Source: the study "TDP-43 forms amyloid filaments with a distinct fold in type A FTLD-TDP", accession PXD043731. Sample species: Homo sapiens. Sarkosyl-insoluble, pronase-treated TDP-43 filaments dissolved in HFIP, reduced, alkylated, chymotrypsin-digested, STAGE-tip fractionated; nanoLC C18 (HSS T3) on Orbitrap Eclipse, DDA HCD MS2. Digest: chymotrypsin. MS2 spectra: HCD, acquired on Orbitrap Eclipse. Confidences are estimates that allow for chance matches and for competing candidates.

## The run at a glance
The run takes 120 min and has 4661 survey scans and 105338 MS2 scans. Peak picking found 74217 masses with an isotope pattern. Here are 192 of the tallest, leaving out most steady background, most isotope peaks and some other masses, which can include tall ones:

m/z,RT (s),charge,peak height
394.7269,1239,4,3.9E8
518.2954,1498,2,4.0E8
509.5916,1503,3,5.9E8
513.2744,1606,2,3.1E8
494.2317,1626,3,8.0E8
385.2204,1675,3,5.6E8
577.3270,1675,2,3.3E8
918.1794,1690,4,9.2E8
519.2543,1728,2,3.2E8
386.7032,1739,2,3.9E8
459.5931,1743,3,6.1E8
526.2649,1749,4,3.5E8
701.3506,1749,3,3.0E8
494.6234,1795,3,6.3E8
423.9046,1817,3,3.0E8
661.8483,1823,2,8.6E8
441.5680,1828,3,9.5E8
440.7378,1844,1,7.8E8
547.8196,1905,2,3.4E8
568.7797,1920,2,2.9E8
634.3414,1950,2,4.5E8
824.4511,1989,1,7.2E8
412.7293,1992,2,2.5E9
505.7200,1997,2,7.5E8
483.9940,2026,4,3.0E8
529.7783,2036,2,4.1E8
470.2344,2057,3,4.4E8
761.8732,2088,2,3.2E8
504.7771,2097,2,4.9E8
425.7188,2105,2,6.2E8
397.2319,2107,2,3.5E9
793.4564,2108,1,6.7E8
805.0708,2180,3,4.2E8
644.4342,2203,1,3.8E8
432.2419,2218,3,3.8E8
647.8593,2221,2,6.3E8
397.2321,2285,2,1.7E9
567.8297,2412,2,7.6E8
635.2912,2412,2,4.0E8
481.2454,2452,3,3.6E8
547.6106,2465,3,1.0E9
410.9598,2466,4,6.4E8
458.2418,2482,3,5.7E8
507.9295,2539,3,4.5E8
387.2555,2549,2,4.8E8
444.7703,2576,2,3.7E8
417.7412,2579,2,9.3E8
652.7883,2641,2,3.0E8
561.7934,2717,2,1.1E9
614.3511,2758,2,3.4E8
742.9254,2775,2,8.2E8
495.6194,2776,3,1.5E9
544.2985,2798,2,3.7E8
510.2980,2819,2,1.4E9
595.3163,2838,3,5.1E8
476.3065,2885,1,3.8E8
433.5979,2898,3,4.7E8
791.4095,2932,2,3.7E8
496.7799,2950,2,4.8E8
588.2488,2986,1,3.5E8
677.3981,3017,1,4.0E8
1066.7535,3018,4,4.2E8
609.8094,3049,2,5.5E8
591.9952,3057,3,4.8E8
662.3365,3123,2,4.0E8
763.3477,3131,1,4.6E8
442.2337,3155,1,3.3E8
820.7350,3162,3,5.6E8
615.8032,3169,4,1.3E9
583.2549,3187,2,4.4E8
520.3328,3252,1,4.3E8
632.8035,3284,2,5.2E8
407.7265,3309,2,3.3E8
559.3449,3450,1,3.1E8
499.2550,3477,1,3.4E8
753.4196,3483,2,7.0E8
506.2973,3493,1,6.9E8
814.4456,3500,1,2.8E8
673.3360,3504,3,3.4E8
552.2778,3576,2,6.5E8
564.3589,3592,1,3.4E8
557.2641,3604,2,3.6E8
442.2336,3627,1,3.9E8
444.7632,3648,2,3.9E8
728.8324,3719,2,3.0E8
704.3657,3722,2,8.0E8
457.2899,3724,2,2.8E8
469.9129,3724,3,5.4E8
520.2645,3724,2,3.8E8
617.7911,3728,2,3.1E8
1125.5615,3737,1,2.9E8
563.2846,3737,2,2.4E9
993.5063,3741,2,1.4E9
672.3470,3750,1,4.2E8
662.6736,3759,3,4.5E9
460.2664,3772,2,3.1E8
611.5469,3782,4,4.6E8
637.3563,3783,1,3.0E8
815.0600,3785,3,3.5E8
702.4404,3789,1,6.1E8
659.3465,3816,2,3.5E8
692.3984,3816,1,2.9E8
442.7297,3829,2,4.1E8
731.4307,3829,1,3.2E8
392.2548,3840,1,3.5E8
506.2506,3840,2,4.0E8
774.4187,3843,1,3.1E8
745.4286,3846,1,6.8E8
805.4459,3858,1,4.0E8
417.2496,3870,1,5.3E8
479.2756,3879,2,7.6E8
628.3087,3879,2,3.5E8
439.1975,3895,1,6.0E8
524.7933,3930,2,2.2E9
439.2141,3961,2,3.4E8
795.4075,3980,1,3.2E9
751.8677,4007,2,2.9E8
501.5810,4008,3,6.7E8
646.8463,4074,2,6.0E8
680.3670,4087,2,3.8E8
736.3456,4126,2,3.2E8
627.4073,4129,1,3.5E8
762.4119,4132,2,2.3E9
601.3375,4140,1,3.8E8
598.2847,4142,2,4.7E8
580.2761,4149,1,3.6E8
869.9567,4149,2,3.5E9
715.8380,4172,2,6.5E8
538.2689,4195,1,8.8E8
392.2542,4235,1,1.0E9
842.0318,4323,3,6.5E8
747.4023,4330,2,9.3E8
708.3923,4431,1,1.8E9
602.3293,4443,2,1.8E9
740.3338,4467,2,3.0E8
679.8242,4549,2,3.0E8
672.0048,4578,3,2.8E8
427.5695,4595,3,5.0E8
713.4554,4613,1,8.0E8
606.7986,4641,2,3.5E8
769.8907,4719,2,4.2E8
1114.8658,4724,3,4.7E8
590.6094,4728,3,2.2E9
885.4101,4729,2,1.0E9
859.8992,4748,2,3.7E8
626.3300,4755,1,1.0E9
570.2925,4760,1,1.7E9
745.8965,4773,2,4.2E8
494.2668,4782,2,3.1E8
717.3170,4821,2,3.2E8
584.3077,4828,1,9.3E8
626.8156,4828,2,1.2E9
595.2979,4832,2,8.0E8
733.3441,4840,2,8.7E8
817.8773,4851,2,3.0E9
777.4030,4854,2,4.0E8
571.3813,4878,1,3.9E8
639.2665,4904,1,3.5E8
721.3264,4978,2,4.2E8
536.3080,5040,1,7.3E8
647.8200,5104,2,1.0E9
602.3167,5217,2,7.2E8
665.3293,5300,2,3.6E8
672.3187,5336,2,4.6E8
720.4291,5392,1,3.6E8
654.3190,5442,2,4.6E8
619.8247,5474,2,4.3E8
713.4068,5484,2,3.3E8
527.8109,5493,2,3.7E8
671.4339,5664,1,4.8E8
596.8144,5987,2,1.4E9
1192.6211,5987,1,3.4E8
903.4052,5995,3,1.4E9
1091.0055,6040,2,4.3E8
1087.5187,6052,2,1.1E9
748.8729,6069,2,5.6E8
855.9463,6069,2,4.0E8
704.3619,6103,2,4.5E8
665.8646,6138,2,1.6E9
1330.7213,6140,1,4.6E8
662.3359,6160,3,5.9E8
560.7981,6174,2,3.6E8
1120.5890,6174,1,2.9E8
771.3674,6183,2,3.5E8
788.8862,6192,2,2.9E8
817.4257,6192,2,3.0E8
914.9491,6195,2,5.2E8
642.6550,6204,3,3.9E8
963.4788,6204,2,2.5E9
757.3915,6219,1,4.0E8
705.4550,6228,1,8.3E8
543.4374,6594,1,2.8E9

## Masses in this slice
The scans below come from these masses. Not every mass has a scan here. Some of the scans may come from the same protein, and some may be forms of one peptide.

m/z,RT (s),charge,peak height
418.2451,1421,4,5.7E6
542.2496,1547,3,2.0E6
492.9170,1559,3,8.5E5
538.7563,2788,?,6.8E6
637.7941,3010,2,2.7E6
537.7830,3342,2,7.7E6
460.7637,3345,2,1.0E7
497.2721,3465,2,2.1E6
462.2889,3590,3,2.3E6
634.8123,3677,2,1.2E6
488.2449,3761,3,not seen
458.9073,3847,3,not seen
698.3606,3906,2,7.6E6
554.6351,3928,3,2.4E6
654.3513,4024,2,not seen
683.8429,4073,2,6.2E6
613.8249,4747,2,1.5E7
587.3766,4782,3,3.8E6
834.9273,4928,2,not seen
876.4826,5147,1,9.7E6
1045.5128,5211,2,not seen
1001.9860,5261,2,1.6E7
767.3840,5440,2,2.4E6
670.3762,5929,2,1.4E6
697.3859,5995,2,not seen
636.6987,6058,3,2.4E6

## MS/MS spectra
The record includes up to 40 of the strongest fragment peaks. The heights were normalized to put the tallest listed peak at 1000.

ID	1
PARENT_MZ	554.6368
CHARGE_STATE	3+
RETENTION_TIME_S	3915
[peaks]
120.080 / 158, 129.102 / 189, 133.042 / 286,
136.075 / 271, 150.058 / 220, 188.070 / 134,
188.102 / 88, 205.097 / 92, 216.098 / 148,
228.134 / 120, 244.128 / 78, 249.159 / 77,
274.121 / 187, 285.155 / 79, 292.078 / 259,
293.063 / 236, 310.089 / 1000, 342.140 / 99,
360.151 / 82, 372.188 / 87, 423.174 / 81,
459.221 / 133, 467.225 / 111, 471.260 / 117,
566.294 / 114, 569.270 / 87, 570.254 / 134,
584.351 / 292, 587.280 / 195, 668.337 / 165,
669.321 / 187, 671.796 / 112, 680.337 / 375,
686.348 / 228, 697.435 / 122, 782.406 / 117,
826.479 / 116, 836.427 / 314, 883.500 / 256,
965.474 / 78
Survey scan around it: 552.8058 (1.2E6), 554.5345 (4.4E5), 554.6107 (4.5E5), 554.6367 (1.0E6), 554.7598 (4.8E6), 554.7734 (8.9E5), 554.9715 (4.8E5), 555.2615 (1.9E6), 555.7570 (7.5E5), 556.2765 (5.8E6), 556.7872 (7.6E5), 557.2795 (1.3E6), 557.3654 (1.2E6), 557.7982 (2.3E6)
Best candidate: VRLSQLEGVNVERY - firm, 99%
Source protein: Vacuolar protein sorting-associated protein 35 (VPS35, Q96QK1)
What each peak is:
b2-17^2+ 120.080
immonium Y 136.075
y3 467.225
y4 566.294
b5 584.351
y5 680.337
b6 697.435
b7 826.479
y7 836.427
b8 883.500
y8 965.474

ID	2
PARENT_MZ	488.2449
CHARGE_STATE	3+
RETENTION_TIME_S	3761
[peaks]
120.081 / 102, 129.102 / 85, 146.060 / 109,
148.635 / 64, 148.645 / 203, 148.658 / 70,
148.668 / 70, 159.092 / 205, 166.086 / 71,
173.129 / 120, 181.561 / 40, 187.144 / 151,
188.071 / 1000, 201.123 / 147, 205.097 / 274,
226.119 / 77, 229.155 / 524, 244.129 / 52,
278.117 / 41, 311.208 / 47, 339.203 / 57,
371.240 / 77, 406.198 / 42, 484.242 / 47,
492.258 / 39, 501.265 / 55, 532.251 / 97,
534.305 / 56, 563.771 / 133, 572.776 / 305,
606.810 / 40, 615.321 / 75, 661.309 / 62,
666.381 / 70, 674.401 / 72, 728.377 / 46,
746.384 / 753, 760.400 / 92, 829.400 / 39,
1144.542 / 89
Best candidate: ESC(cam)RKPASLDIW at M+1 - good, 90%
Source protein: Transmembrane protein 47 (TMEM47, Q9BQJ4)
What each peak is:
immonium W 159.092
y1 205.097
b7-18^2+ 406.198
PASLD internal 484.242
y9-18^2+ 534.305
b10-18^2+ 563.771
b10^2+ 572.776
b5 661.309
b7 829.400
b10 1144.542

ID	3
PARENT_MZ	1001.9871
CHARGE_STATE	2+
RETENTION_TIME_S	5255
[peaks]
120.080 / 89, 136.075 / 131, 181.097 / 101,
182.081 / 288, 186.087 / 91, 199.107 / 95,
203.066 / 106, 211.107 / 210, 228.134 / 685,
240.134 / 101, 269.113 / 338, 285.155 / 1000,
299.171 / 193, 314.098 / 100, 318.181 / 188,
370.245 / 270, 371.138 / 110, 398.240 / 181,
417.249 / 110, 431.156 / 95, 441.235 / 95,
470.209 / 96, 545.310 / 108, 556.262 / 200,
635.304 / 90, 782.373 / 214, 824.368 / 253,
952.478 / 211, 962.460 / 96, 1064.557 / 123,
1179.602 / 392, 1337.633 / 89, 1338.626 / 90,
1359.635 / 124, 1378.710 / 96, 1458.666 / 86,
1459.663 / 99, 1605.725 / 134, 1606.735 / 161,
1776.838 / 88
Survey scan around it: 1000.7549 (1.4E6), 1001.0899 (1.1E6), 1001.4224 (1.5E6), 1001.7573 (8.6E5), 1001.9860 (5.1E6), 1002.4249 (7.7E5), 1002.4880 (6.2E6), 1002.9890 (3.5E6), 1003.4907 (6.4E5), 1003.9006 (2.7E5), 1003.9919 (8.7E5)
Best candidate: VQGIFVEKYDPTIEDSY - firm, 99%
Source protein: Ras-related protein Rap-1A (RAP1A, P62834) (or a close relative)
What each peak is:
immonium F 120.080
immonium Y 136.075
PT-18 internal 181.097
y1 182.081
QG internal 186.087
PT internal 199.107
DS internal 203.066
b2-17 211.107
b2 228.134
y2 269.113
b3 285.155
QGI internal 299.171
GIF internal 318.181
a4 370.245
b4 398.240
GIFV internal 417.249
PTIE internal 441.235
b5 545.310
PTIED internal 556.262
y7 824.368
b10 1179.602
y12 1458.666
y12 iso1 1459.663
y13 1605.725
y13 iso1 1606.735

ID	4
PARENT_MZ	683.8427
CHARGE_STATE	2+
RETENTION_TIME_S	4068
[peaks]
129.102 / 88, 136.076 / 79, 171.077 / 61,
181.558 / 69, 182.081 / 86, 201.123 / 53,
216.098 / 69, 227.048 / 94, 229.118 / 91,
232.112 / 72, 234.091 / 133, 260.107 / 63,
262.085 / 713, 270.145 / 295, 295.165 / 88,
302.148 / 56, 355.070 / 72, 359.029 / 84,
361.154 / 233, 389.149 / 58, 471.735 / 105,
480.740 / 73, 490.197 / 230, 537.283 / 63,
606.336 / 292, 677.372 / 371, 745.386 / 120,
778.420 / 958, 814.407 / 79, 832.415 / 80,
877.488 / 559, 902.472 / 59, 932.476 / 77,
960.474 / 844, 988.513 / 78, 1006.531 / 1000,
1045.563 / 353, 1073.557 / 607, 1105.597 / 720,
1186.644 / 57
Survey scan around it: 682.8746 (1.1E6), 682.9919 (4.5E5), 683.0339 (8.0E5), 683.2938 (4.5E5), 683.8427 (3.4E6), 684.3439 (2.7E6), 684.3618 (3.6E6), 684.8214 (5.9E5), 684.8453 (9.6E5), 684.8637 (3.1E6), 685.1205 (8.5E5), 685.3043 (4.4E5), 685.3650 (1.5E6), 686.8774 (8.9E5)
Best candidate: TC(cam)VEVTAGNRLF - firm, 99%
Source protein: Structural maintenance of chromosomes protein 3 (SMC3, Q9UQE7)
What each peak is:
VT internal 201.123
VE internal 229.118
C(cam)V-28 internal 232.112
a2 234.091
C(cam)V internal 260.107
b2 262.085
b3 361.154
C(cam)VE internal 389.149
b4 490.197
y5 606.336
y6 677.372
y7 778.420
y8 877.488
y9-18 988.513
y9 1006.531
y10 1105.597

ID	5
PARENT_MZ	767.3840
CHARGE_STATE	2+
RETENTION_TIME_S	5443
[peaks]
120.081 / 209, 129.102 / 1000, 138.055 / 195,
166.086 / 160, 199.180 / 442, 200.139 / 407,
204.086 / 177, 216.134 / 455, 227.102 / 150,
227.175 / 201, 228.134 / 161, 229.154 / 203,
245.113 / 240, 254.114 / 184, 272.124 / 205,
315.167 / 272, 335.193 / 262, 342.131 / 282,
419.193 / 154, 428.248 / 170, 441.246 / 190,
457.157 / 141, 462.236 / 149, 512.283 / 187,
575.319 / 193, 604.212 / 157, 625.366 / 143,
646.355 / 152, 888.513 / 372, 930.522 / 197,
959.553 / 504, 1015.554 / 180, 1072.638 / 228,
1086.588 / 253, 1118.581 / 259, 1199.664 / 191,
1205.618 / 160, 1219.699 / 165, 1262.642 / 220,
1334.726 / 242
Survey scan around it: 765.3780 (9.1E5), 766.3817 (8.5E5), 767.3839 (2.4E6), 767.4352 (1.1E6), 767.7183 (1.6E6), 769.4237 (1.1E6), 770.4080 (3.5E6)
Best candidate: (ac)-ASAGSGMEEVRVSVL - good, 90%
Source protein: Transmembrane protein 47 (TMEM47, Q9BQJ4)
What each peak is:
b3-18 254.114
b3 272.124
y8 930.522
y10 1118.581
y11 1205.618
y12 1262.642

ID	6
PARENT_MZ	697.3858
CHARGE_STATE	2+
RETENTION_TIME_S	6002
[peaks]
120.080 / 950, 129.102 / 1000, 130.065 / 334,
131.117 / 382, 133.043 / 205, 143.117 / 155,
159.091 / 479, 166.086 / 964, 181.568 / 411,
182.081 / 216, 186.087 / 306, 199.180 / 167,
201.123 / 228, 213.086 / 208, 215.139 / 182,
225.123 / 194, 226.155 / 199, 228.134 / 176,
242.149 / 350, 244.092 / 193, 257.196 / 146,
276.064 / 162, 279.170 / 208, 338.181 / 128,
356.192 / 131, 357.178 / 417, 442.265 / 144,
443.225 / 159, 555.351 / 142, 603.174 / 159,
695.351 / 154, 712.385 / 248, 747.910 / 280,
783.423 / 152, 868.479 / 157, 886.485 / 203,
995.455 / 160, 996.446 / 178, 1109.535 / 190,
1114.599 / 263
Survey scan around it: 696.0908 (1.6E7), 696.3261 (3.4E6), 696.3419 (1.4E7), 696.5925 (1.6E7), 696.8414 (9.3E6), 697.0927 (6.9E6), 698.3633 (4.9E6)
Best candidate: VDKVLETTVEIF at M+1 - good, 90%
Source protein: Vacuolar protein sorting-associated protein 35 (VPS35, Q96QK1)
What each peak is:
immonium F 120.080
y1 166.086
y2 279.170
b4 442.265
b5 555.351
b8-18 868.479
b8 886.485
b10 1114.599

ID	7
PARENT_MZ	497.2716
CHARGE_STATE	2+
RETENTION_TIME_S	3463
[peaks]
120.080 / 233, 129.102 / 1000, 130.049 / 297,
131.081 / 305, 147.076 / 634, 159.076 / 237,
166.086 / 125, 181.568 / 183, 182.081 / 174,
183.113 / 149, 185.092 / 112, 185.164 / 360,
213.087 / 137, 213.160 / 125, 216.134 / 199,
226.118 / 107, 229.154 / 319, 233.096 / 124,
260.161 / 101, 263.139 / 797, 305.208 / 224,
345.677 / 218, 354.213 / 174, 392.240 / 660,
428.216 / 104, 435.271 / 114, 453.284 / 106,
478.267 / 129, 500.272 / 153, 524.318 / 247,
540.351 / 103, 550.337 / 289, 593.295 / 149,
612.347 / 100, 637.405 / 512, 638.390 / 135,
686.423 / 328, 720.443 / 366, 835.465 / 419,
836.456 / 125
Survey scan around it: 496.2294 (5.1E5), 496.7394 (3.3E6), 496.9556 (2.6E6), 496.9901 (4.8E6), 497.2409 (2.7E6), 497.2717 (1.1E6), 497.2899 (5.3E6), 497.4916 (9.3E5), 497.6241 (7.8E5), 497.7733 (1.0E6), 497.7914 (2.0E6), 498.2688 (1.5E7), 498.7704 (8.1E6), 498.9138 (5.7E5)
Best candidate: SADGIVRIY - good, 95%
Source protein: Nucleoporin SEH1 (SEH1L, Q96EE3)
What each peak is:
a2 131.081
b2 159.076
y1 182.081
y4 550.337
y6 720.443
y7 835.465

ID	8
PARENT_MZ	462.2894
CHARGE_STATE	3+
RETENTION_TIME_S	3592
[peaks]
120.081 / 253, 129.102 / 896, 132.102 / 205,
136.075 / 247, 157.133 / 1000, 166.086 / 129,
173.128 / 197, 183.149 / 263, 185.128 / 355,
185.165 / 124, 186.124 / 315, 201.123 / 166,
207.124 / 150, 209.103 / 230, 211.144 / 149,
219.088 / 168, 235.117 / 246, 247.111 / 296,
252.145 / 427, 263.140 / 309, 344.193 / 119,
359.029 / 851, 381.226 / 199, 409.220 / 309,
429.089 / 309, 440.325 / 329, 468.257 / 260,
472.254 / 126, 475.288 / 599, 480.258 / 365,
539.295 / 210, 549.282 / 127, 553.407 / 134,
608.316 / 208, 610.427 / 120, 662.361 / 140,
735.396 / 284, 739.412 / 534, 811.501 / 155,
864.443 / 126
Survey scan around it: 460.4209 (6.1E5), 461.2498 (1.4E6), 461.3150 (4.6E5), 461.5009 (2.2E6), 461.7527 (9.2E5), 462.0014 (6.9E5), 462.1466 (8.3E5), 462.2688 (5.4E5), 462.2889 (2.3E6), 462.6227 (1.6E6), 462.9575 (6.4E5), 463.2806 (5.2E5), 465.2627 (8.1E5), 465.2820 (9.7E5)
Best candidate: KLVVLGSGGVGKSAL - good, 90%
Source protein: Ras-related protein Rap-1A (RAP1A, P62834) (or a close relative)
What each peak is:
y1 132.102
y2-18 185.128
y4-17^2+ 201.123
b4 440.325
y5 475.288
b5 553.407
b6 610.427
b9 811.501

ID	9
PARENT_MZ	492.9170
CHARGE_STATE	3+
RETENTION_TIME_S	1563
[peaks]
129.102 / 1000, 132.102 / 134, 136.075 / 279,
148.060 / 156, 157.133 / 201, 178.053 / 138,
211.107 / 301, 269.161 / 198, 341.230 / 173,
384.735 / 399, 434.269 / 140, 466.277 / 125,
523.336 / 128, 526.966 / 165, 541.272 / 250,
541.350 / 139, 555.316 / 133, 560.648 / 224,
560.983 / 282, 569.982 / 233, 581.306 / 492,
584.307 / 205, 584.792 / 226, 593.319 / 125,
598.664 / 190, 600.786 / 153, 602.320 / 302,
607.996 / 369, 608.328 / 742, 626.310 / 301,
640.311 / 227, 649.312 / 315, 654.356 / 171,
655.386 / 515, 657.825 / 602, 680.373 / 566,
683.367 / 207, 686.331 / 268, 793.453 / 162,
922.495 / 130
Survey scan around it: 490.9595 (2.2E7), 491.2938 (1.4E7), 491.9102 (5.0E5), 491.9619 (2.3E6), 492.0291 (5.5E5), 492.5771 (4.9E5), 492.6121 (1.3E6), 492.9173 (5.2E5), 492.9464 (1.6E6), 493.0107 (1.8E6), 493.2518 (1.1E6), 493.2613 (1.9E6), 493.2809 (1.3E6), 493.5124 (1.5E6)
Best candidate: KC(cam)GSGPVHISGQHL - good, 90%
Source protein: Nucleophosmin (NPM1, P06748)
What each peak is:
y1 132.102
y2 269.161
y5 541.272
y6 654.356
b7 686.331

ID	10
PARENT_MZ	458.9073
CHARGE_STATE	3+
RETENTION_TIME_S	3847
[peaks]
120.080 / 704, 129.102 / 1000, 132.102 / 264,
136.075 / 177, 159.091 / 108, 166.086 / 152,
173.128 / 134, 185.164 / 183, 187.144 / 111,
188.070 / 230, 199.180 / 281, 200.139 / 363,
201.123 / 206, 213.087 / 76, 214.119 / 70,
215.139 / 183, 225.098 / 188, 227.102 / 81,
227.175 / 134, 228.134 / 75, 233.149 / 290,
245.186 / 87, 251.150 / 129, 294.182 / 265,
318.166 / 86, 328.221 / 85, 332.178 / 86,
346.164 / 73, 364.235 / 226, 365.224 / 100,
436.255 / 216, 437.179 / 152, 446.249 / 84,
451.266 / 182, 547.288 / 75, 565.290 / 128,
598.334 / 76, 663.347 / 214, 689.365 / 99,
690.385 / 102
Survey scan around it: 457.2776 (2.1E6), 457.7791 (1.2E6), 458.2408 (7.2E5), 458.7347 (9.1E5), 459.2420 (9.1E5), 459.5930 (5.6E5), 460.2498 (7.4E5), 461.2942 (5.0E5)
Best candidate: IIHSPDFEAAKF - firm, 99%
Source protein: Peroxisomal acyl-coenzyme A oxidase 3 (ACOX3, O15254)
What each peak is:
immonium F 120.080
y1 166.086
a2 199.180
b2 227.175
y2 294.182
b6^2+ 332.178
b3 364.235
y4 436.255
HSPD internal 437.179
b4 451.266
y5-18 547.288
b6 663.347

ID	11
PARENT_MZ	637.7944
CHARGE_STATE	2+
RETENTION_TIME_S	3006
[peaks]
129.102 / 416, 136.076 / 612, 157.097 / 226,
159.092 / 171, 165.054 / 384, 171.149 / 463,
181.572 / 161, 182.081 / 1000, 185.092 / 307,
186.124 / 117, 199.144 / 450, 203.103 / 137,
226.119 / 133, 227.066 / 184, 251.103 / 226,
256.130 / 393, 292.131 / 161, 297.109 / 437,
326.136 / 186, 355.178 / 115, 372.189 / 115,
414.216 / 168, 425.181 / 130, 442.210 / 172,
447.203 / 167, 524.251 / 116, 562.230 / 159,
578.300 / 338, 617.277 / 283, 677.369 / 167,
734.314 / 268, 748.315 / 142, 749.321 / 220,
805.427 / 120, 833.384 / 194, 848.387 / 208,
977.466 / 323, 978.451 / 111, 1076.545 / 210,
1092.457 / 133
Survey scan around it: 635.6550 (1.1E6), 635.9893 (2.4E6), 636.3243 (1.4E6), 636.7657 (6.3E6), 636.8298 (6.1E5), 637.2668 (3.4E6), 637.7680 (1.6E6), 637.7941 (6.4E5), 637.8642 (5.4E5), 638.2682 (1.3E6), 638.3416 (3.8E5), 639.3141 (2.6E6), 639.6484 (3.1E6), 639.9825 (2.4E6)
Best candidate: SPAWVTADHQY - firm, 99%
Source protein: Transmembrane protein 47 (TMEM47, Q9BQJ4)
What each peak is:
immonium Y 136.076
a2 157.097
immonium W 159.092
y1 182.081
b2 185.092
b3 256.130
y2-18 292.131
PAW internal 355.178
a4 414.216
TADH internal 425.181
b4 442.210
y3 447.203
y4 562.230
y6 734.314
y7 833.384

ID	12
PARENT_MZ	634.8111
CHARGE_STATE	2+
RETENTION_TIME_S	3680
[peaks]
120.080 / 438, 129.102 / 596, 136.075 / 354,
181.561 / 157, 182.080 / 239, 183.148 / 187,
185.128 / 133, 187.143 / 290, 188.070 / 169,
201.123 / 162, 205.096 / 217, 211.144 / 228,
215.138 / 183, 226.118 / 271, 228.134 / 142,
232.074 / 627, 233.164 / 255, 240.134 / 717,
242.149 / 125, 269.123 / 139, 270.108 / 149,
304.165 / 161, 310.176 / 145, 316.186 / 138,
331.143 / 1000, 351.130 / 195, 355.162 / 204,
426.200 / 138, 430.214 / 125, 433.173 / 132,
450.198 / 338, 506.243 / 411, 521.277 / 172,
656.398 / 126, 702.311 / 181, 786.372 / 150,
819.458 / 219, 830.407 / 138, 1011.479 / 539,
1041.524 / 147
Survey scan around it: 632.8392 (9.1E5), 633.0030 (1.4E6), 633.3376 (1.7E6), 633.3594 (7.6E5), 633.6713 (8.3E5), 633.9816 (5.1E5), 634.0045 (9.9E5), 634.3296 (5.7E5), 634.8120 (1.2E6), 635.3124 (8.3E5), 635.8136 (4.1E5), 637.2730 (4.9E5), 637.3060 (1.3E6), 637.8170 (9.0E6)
Best candidate: GSLPQEAFEKY - good, 95%
Source protein: Structural maintenance of chromosomes protein 3 (SMC3, Q9UQE7)
What each peak is:
immonium F 120.080
immonium Y 136.075
y1 182.080
b3-18 240.134
y2 310.176
PQE internal 355.162
PQEA internal 426.200
y8^2+ 506.243
PQEAFE internal 702.311
y6 786.372
b8 830.407
y8 1011.479

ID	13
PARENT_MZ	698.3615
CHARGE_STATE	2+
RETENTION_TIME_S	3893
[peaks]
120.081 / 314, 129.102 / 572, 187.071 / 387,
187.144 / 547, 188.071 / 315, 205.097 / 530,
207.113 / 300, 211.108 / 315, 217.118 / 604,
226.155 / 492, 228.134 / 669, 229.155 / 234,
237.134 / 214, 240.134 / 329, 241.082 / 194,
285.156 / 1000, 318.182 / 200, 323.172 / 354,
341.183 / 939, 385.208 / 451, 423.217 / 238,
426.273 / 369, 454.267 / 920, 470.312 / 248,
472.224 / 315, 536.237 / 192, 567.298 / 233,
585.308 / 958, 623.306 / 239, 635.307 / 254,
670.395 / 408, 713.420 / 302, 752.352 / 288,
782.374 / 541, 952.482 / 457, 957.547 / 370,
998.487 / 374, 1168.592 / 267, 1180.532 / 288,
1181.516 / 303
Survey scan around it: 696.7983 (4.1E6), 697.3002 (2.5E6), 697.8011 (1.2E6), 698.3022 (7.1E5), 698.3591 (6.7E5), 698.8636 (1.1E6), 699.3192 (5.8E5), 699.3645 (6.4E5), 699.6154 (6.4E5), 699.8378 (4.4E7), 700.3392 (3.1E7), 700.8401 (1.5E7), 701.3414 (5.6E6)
Against scan 3, this peptide measures about 607.25 Da lighter. Recurring here: scan 3's b2 and b3. Moved by the same mass: that scan's y7 to 217.118 (y2 here), y13 to 998.487 (y8 here).
Best candidate: VQGIFVEKYDPT - firm, 99%
Source protein: Ras-related protein Rap-1A (RAP1A, P62834) (or a close relative)
What each peak is:
immonium F 120.081
b2-17 211.108
y2 217.118
b2 228.134
b3 285.156
GIF internal 318.182
EKYD internal 536.237
y5 623.306
y6 752.352
y8 998.487
y10 1168.592

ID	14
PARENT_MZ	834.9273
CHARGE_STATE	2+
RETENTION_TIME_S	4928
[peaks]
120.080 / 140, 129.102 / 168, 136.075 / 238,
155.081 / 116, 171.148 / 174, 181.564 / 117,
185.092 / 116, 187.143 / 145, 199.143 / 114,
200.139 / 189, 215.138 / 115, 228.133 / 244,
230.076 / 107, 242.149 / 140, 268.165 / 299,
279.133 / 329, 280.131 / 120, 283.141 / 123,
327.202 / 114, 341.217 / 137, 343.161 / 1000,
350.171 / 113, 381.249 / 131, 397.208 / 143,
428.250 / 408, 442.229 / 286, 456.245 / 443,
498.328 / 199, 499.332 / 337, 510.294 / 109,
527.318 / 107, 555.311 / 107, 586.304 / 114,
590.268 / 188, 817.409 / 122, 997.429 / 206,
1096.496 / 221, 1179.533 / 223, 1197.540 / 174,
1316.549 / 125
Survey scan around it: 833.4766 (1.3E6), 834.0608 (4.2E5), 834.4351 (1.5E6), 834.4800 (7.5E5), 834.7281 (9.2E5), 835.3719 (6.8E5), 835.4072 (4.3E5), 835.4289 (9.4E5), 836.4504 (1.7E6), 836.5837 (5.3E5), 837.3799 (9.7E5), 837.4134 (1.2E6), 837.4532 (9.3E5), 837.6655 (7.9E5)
Best candidate: FYEKENDAVTIQVL - tentative, 60%
Source protein: Vacuolar protein sorting-associated protein 35 (VPS35, Q96QK1), if the peptide is right
What each peak is:
immonium F 120.080
immonium Y 136.075
a2 283.141
y3-18 341.217
b10-18^2+ 590.268
b8 997.429
b9 1096.496
b10-18 1179.533
b10 1197.540

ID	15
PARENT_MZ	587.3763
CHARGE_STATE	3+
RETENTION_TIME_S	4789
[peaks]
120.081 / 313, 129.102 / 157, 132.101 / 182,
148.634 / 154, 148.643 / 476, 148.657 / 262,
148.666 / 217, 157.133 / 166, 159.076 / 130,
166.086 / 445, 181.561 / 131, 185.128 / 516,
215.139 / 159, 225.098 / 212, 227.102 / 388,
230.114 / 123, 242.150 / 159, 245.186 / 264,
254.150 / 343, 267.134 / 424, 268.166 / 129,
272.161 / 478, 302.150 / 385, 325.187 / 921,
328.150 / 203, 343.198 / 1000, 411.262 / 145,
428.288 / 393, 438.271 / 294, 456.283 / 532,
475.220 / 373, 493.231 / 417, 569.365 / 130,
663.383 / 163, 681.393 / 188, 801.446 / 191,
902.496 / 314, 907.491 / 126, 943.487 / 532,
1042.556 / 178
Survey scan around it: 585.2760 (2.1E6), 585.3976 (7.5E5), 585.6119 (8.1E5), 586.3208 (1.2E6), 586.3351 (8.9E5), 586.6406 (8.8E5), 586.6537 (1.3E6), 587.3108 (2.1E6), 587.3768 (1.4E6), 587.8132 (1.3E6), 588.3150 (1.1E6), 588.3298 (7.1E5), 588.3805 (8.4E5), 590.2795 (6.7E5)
Best candidate: no reliable match

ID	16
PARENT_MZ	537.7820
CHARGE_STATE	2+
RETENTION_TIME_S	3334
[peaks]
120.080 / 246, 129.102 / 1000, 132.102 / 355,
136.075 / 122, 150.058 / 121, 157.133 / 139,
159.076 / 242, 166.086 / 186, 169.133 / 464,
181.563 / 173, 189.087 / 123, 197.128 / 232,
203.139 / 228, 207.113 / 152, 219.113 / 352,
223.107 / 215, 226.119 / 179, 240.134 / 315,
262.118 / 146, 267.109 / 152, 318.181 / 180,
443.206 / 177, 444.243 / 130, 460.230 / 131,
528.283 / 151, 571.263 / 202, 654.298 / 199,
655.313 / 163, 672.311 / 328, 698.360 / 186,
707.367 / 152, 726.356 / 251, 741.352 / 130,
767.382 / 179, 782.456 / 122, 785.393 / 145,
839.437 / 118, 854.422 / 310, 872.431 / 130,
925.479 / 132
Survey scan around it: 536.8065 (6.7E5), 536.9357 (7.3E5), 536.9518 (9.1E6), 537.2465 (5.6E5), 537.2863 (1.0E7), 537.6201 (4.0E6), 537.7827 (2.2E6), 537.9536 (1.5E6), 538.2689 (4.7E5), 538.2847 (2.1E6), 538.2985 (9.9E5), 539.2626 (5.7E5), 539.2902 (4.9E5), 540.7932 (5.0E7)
Best candidate: SFAHQTISAL - firm, 98%
Source protein: Vacuolar protein sorting-associated protein 35 (VPS35, Q96QK1)
What each peak is:
immonium F 120.080
y1 132.102
y2 203.139
a2 207.113
b4 443.206
b5 571.263
b6-18 654.298
b6 672.311
b7-18 767.382
b7 785.393
b8-18 854.422
b8 872.431

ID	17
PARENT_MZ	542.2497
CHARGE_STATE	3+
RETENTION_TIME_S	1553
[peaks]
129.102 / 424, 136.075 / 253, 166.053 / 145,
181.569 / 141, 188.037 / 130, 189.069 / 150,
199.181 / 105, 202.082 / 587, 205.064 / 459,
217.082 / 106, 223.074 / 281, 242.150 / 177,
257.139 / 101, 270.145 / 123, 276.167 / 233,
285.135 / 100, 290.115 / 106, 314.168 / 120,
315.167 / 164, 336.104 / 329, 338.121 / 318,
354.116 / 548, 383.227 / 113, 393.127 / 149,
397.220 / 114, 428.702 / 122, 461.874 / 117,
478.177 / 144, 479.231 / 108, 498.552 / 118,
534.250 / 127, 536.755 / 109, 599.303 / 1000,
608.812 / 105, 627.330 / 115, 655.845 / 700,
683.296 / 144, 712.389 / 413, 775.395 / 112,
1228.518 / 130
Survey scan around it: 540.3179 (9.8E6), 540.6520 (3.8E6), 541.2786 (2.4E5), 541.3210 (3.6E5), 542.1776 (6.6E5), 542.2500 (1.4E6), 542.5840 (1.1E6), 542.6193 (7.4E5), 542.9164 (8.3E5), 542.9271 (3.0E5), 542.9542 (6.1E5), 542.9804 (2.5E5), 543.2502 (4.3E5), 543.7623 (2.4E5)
Best candidate: HFKVDNDENEHQL - good, 90%
Source protein: Nucleophosmin (NPM1, P06748)
What each peak is:
y2-18 242.150
a2 257.139
b2 285.135
b5^2+ 314.168
y3 397.220
b7^2+ 428.702
b5 627.330
b11^2+ 683.296
b10 1228.518

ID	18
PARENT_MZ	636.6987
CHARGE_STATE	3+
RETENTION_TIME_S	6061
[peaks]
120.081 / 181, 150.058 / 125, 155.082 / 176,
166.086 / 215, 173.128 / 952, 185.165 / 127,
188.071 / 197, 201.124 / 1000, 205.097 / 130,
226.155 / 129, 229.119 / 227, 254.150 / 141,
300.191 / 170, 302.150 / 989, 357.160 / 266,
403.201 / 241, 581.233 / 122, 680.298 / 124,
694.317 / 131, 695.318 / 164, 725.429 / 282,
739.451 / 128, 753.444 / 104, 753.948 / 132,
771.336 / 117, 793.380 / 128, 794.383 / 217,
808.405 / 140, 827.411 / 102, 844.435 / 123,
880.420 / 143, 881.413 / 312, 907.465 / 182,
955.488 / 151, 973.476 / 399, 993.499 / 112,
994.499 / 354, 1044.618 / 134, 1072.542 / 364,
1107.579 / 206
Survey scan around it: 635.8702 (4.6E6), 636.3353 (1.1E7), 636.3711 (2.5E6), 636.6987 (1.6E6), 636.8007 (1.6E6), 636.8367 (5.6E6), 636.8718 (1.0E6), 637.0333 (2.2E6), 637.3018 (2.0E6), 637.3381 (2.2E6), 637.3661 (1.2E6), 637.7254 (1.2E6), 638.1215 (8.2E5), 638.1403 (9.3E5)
Best candidate: IVQIRDPKTLLPMPGVM - tentative, 60%
Source protein: Peroxisomal acyl-coenzyme A oxidase 3 (ACOX3, O15254), if the peptide is right
What each peak is:
y1 150.058
a2 185.165
y4 403.201
b6 725.429
b13^2+ 753.444
b13^2+ iso1 753.948

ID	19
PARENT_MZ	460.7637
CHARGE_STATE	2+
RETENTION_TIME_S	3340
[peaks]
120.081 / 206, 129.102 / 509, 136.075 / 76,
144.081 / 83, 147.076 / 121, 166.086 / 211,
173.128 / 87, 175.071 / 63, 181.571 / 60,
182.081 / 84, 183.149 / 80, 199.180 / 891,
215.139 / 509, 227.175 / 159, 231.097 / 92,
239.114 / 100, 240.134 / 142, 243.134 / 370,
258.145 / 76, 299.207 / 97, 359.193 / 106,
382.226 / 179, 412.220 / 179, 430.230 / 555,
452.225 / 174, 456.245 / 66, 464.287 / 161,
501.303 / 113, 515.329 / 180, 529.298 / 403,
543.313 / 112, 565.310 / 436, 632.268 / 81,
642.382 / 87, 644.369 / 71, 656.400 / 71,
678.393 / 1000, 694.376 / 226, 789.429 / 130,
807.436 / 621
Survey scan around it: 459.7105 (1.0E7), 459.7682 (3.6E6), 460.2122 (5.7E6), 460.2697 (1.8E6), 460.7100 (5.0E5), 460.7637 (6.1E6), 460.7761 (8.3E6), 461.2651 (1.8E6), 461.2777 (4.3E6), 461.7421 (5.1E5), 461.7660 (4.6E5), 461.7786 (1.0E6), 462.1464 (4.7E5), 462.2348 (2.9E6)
Best candidate: IEILNRY - good, 95%
Source protein: Vacuolar protein sorting-associated protein 35 (VPS35, Q96QK1)
What each peak is:
immonium Y 136.075
y1 182.081
a2 215.139
b2 243.134
y3 452.225
y4 565.310
y5 678.393
y6-18 789.429
y6 807.436

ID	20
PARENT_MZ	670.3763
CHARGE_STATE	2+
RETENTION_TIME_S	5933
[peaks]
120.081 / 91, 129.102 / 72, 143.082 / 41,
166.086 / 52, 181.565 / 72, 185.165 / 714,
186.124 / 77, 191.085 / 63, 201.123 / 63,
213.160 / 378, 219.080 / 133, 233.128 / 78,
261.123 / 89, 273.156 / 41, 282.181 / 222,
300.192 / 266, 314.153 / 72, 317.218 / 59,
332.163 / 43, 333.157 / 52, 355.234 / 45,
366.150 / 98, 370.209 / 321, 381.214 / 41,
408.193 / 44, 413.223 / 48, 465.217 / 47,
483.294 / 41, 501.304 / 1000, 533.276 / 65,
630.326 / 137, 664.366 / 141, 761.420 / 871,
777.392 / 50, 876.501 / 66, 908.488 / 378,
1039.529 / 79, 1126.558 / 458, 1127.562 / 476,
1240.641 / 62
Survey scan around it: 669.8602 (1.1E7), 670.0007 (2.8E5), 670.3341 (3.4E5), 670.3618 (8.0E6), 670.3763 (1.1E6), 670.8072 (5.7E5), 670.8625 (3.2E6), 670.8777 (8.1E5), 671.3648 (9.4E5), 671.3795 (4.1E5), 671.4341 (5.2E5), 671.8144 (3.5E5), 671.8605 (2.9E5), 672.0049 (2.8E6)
Best candidate: not identified
A peptide near this m/z would explain some peaks: VLSMFPYPSGKL (2+, m/z 669.86): b2 213.160, b3 300.192, y3 317.218, y5 501.304, y6 664.366, y7 761.420, y8 908.488, y9 1039.529, y10 1126.558

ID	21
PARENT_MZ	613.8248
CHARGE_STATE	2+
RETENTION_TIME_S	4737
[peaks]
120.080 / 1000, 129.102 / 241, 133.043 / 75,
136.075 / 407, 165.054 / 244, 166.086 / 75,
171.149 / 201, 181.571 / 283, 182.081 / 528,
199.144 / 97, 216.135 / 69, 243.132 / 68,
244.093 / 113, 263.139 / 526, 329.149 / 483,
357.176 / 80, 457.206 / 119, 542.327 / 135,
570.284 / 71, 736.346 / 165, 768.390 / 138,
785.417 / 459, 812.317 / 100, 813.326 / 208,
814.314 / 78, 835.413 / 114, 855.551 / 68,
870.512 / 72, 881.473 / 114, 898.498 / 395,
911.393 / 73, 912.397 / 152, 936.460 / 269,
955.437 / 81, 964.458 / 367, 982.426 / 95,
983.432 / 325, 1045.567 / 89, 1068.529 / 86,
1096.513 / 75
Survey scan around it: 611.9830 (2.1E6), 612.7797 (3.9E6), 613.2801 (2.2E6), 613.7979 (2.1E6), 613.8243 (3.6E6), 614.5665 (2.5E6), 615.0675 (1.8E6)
Best candidate: SKINVNEIFY - firm, 99%
Source protein: Ras-related protein Rap-1A (RAP1A, P62834) (or a close relative)
What each peak is:
immonium F 120.080
immonium Y 136.075
y1 182.081
b2 216.135
EI internal 243.132
NE internal 244.093
y2 329.149
NEI internal 357.176
NVNE internal 457.206
b5 542.327
b7-17 768.390
b7 785.417
b8-17 881.473
b8 898.498
b9 1045.567

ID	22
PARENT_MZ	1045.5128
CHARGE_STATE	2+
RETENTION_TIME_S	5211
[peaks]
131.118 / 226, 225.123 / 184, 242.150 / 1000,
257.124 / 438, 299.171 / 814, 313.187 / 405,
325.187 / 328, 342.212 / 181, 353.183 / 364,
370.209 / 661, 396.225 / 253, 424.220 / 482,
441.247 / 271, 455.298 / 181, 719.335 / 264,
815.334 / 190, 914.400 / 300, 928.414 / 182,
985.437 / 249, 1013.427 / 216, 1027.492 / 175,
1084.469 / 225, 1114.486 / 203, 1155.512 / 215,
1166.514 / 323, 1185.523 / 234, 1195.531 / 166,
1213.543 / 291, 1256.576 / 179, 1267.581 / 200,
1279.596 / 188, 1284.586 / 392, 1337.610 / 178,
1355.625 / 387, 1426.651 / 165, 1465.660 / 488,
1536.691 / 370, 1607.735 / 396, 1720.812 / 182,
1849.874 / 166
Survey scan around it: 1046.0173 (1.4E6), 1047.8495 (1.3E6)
Best candidate: LQGALAAGEIGFENHETVAY - good, 90%
Source protein: Vacuolar protein sorting-associated protein 35 (VPS35, Q96QK1)
What each peak is:
b2-17 225.123
b2 242.150
QGA internal 257.124
b3 299.171
GALA internal 313.187
a4 342.212
b4-17 353.183
b4 370.209
y6 719.335
y10 1166.514
y11 1279.596
y13 1465.660
y14 1536.691
y15 1607.735
y16 1720.812

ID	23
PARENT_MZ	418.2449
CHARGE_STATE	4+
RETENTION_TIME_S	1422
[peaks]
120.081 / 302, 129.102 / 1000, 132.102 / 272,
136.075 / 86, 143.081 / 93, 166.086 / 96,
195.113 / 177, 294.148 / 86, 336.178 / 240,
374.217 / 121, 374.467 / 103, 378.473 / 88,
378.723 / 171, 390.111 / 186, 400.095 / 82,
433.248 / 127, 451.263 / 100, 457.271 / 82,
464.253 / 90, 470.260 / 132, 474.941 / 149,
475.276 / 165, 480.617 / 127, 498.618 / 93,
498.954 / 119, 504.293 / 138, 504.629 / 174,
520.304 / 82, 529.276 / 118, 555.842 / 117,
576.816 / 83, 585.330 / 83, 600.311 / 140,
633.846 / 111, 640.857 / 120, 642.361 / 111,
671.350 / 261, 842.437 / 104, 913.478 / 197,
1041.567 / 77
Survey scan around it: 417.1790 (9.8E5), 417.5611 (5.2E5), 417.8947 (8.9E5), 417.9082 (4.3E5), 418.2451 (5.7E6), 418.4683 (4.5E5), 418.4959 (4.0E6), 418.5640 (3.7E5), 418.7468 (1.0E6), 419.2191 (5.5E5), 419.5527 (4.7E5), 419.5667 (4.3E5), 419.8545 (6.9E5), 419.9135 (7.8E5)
Best candidate: AAKREDLEKKQQLL - good, 95%
Source protein: Structural maintenance of chromosomes protein 3 (SMC3, Q9UQE7)
What each peak is:
y1 132.102
b2 143.081
b6^2+ 336.178
b11^3+ 433.248
KRED internal 529.276
b10-17^2+ 576.816
b10^2+ 585.330
b11-17^2+ 640.857
b6 671.350
b8 913.478
b9 1041.567

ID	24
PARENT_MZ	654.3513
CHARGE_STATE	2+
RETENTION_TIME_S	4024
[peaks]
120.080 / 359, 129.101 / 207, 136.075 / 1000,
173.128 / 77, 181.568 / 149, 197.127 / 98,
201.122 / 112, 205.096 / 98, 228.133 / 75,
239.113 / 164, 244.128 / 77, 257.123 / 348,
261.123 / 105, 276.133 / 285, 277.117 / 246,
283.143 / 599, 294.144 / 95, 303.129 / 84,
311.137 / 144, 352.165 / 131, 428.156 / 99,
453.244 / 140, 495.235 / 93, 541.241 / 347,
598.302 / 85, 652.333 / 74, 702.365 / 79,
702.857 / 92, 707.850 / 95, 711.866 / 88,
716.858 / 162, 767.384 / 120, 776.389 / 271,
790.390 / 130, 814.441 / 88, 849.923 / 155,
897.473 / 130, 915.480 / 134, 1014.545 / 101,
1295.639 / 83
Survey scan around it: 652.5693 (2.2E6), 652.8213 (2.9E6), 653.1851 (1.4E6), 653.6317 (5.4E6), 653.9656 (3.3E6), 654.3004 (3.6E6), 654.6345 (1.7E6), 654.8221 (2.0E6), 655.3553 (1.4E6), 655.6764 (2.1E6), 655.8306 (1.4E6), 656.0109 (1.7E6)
Best candidate: GSGGVGKSALTVQF - tentative, 60%
Source protein: Ras-related protein Rap-1A (RAP1A, P62834) (or a close relative), if the peptide is right
What each peak is:
immonium F 120.080
y2-18 276.133
y2-17 277.117
y2 294.144
b10 814.441
b11-18 897.473
b11 915.480
b12 1014.545

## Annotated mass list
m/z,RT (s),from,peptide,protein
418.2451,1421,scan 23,AAKREDLEKKQQLL,SMC3
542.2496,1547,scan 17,HFKVDNDENEHQL,NPM1
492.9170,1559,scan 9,KC(cam)GSGPVHISGQHL,NPM1
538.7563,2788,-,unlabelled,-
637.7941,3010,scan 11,SPAWVTADHQY,TMEM47
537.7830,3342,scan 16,SFAHQTISAL,VPS35
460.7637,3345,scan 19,IEILNRY,VPS35
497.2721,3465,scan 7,SADGIVRIY,SEH1L
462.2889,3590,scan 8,KLVVLGSGGVGKSAL,RAP1A (or a close relative)
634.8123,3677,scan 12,GSLPQEAFEKY,SMC3
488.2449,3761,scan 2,ESC(cam)RKPASLDIW at M+1,TMEM47
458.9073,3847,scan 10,IIHSPDFEAAKF,ACOX3
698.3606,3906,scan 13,VQGIFVEKYDPT,RAP1A (or a close relative)
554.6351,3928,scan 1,VRLSQLEGVNVERY,VPS35
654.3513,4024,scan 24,GSGGVGKSALTVQF (uncertain),"RAP1A (or a close relative), if the peptide is right"
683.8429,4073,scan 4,TC(cam)VEVTAGNRLF,SMC3
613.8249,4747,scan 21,SKINVNEIFY,RAP1A (or a close relative)
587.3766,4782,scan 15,unlabelled,-
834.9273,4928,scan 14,FYEKENDAVTIQVL (uncertain),"VPS35, if the peptide is right"
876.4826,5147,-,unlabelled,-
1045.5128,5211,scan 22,LQGALAAGEIGFENHETVAY,VPS35
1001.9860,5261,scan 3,VQGIFVEKYDPTIEDSY,RAP1A (or a close relative)
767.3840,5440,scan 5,(ac)-ASAGSGMEEVRVSVL,TMEM47
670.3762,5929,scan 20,unlabelled,-
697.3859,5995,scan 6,VDKVLETTVEIF at M+1,VPS35
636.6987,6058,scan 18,IVQIRDPKTLLPMPGVM (uncertain),"ACOX3, if the peptide is right"

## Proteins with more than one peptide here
- Scans 1, 6, 16, 19 and 22: 5 peptides of Vacuolar protein sorting-associated protein 35 (VPS35, Q96QK1). These scans cover residues 225-238, 369-380, 562-571, 585-604 and 721-727 of its 796 residues. Scan 14 may belong here too.
- Scans 2, 5 and 11: 3 peptides of Transmembrane protein 47 (TMEM47, Q9BQJ4). These scans cover residues 2-16, 40-50 and 56-67 of its 181 residues.
- Scans 3, 8, 13 and 21: 4 peptides of Ras-related protein Rap-1A (RAP1A, P62834). These scans cover residues 5-19, 24-40 and 150-159 of its 184 residues. Each could also come from a close relative. Scan 24 may belong here too.
- Scans 4, 12 and 23: 3 peptides of Structural maintenance of chromosomes protein 3 (SMC3, Q9UQE7). These scans cover residues 484-497, 548-559 and 947-957 of its 1217 residues.
- Scans 9 and 17: 2 peptides of Nucleophosmin (NPM1, P06748). These scans cover residues 30-42 and 103-116 of its 294 residues.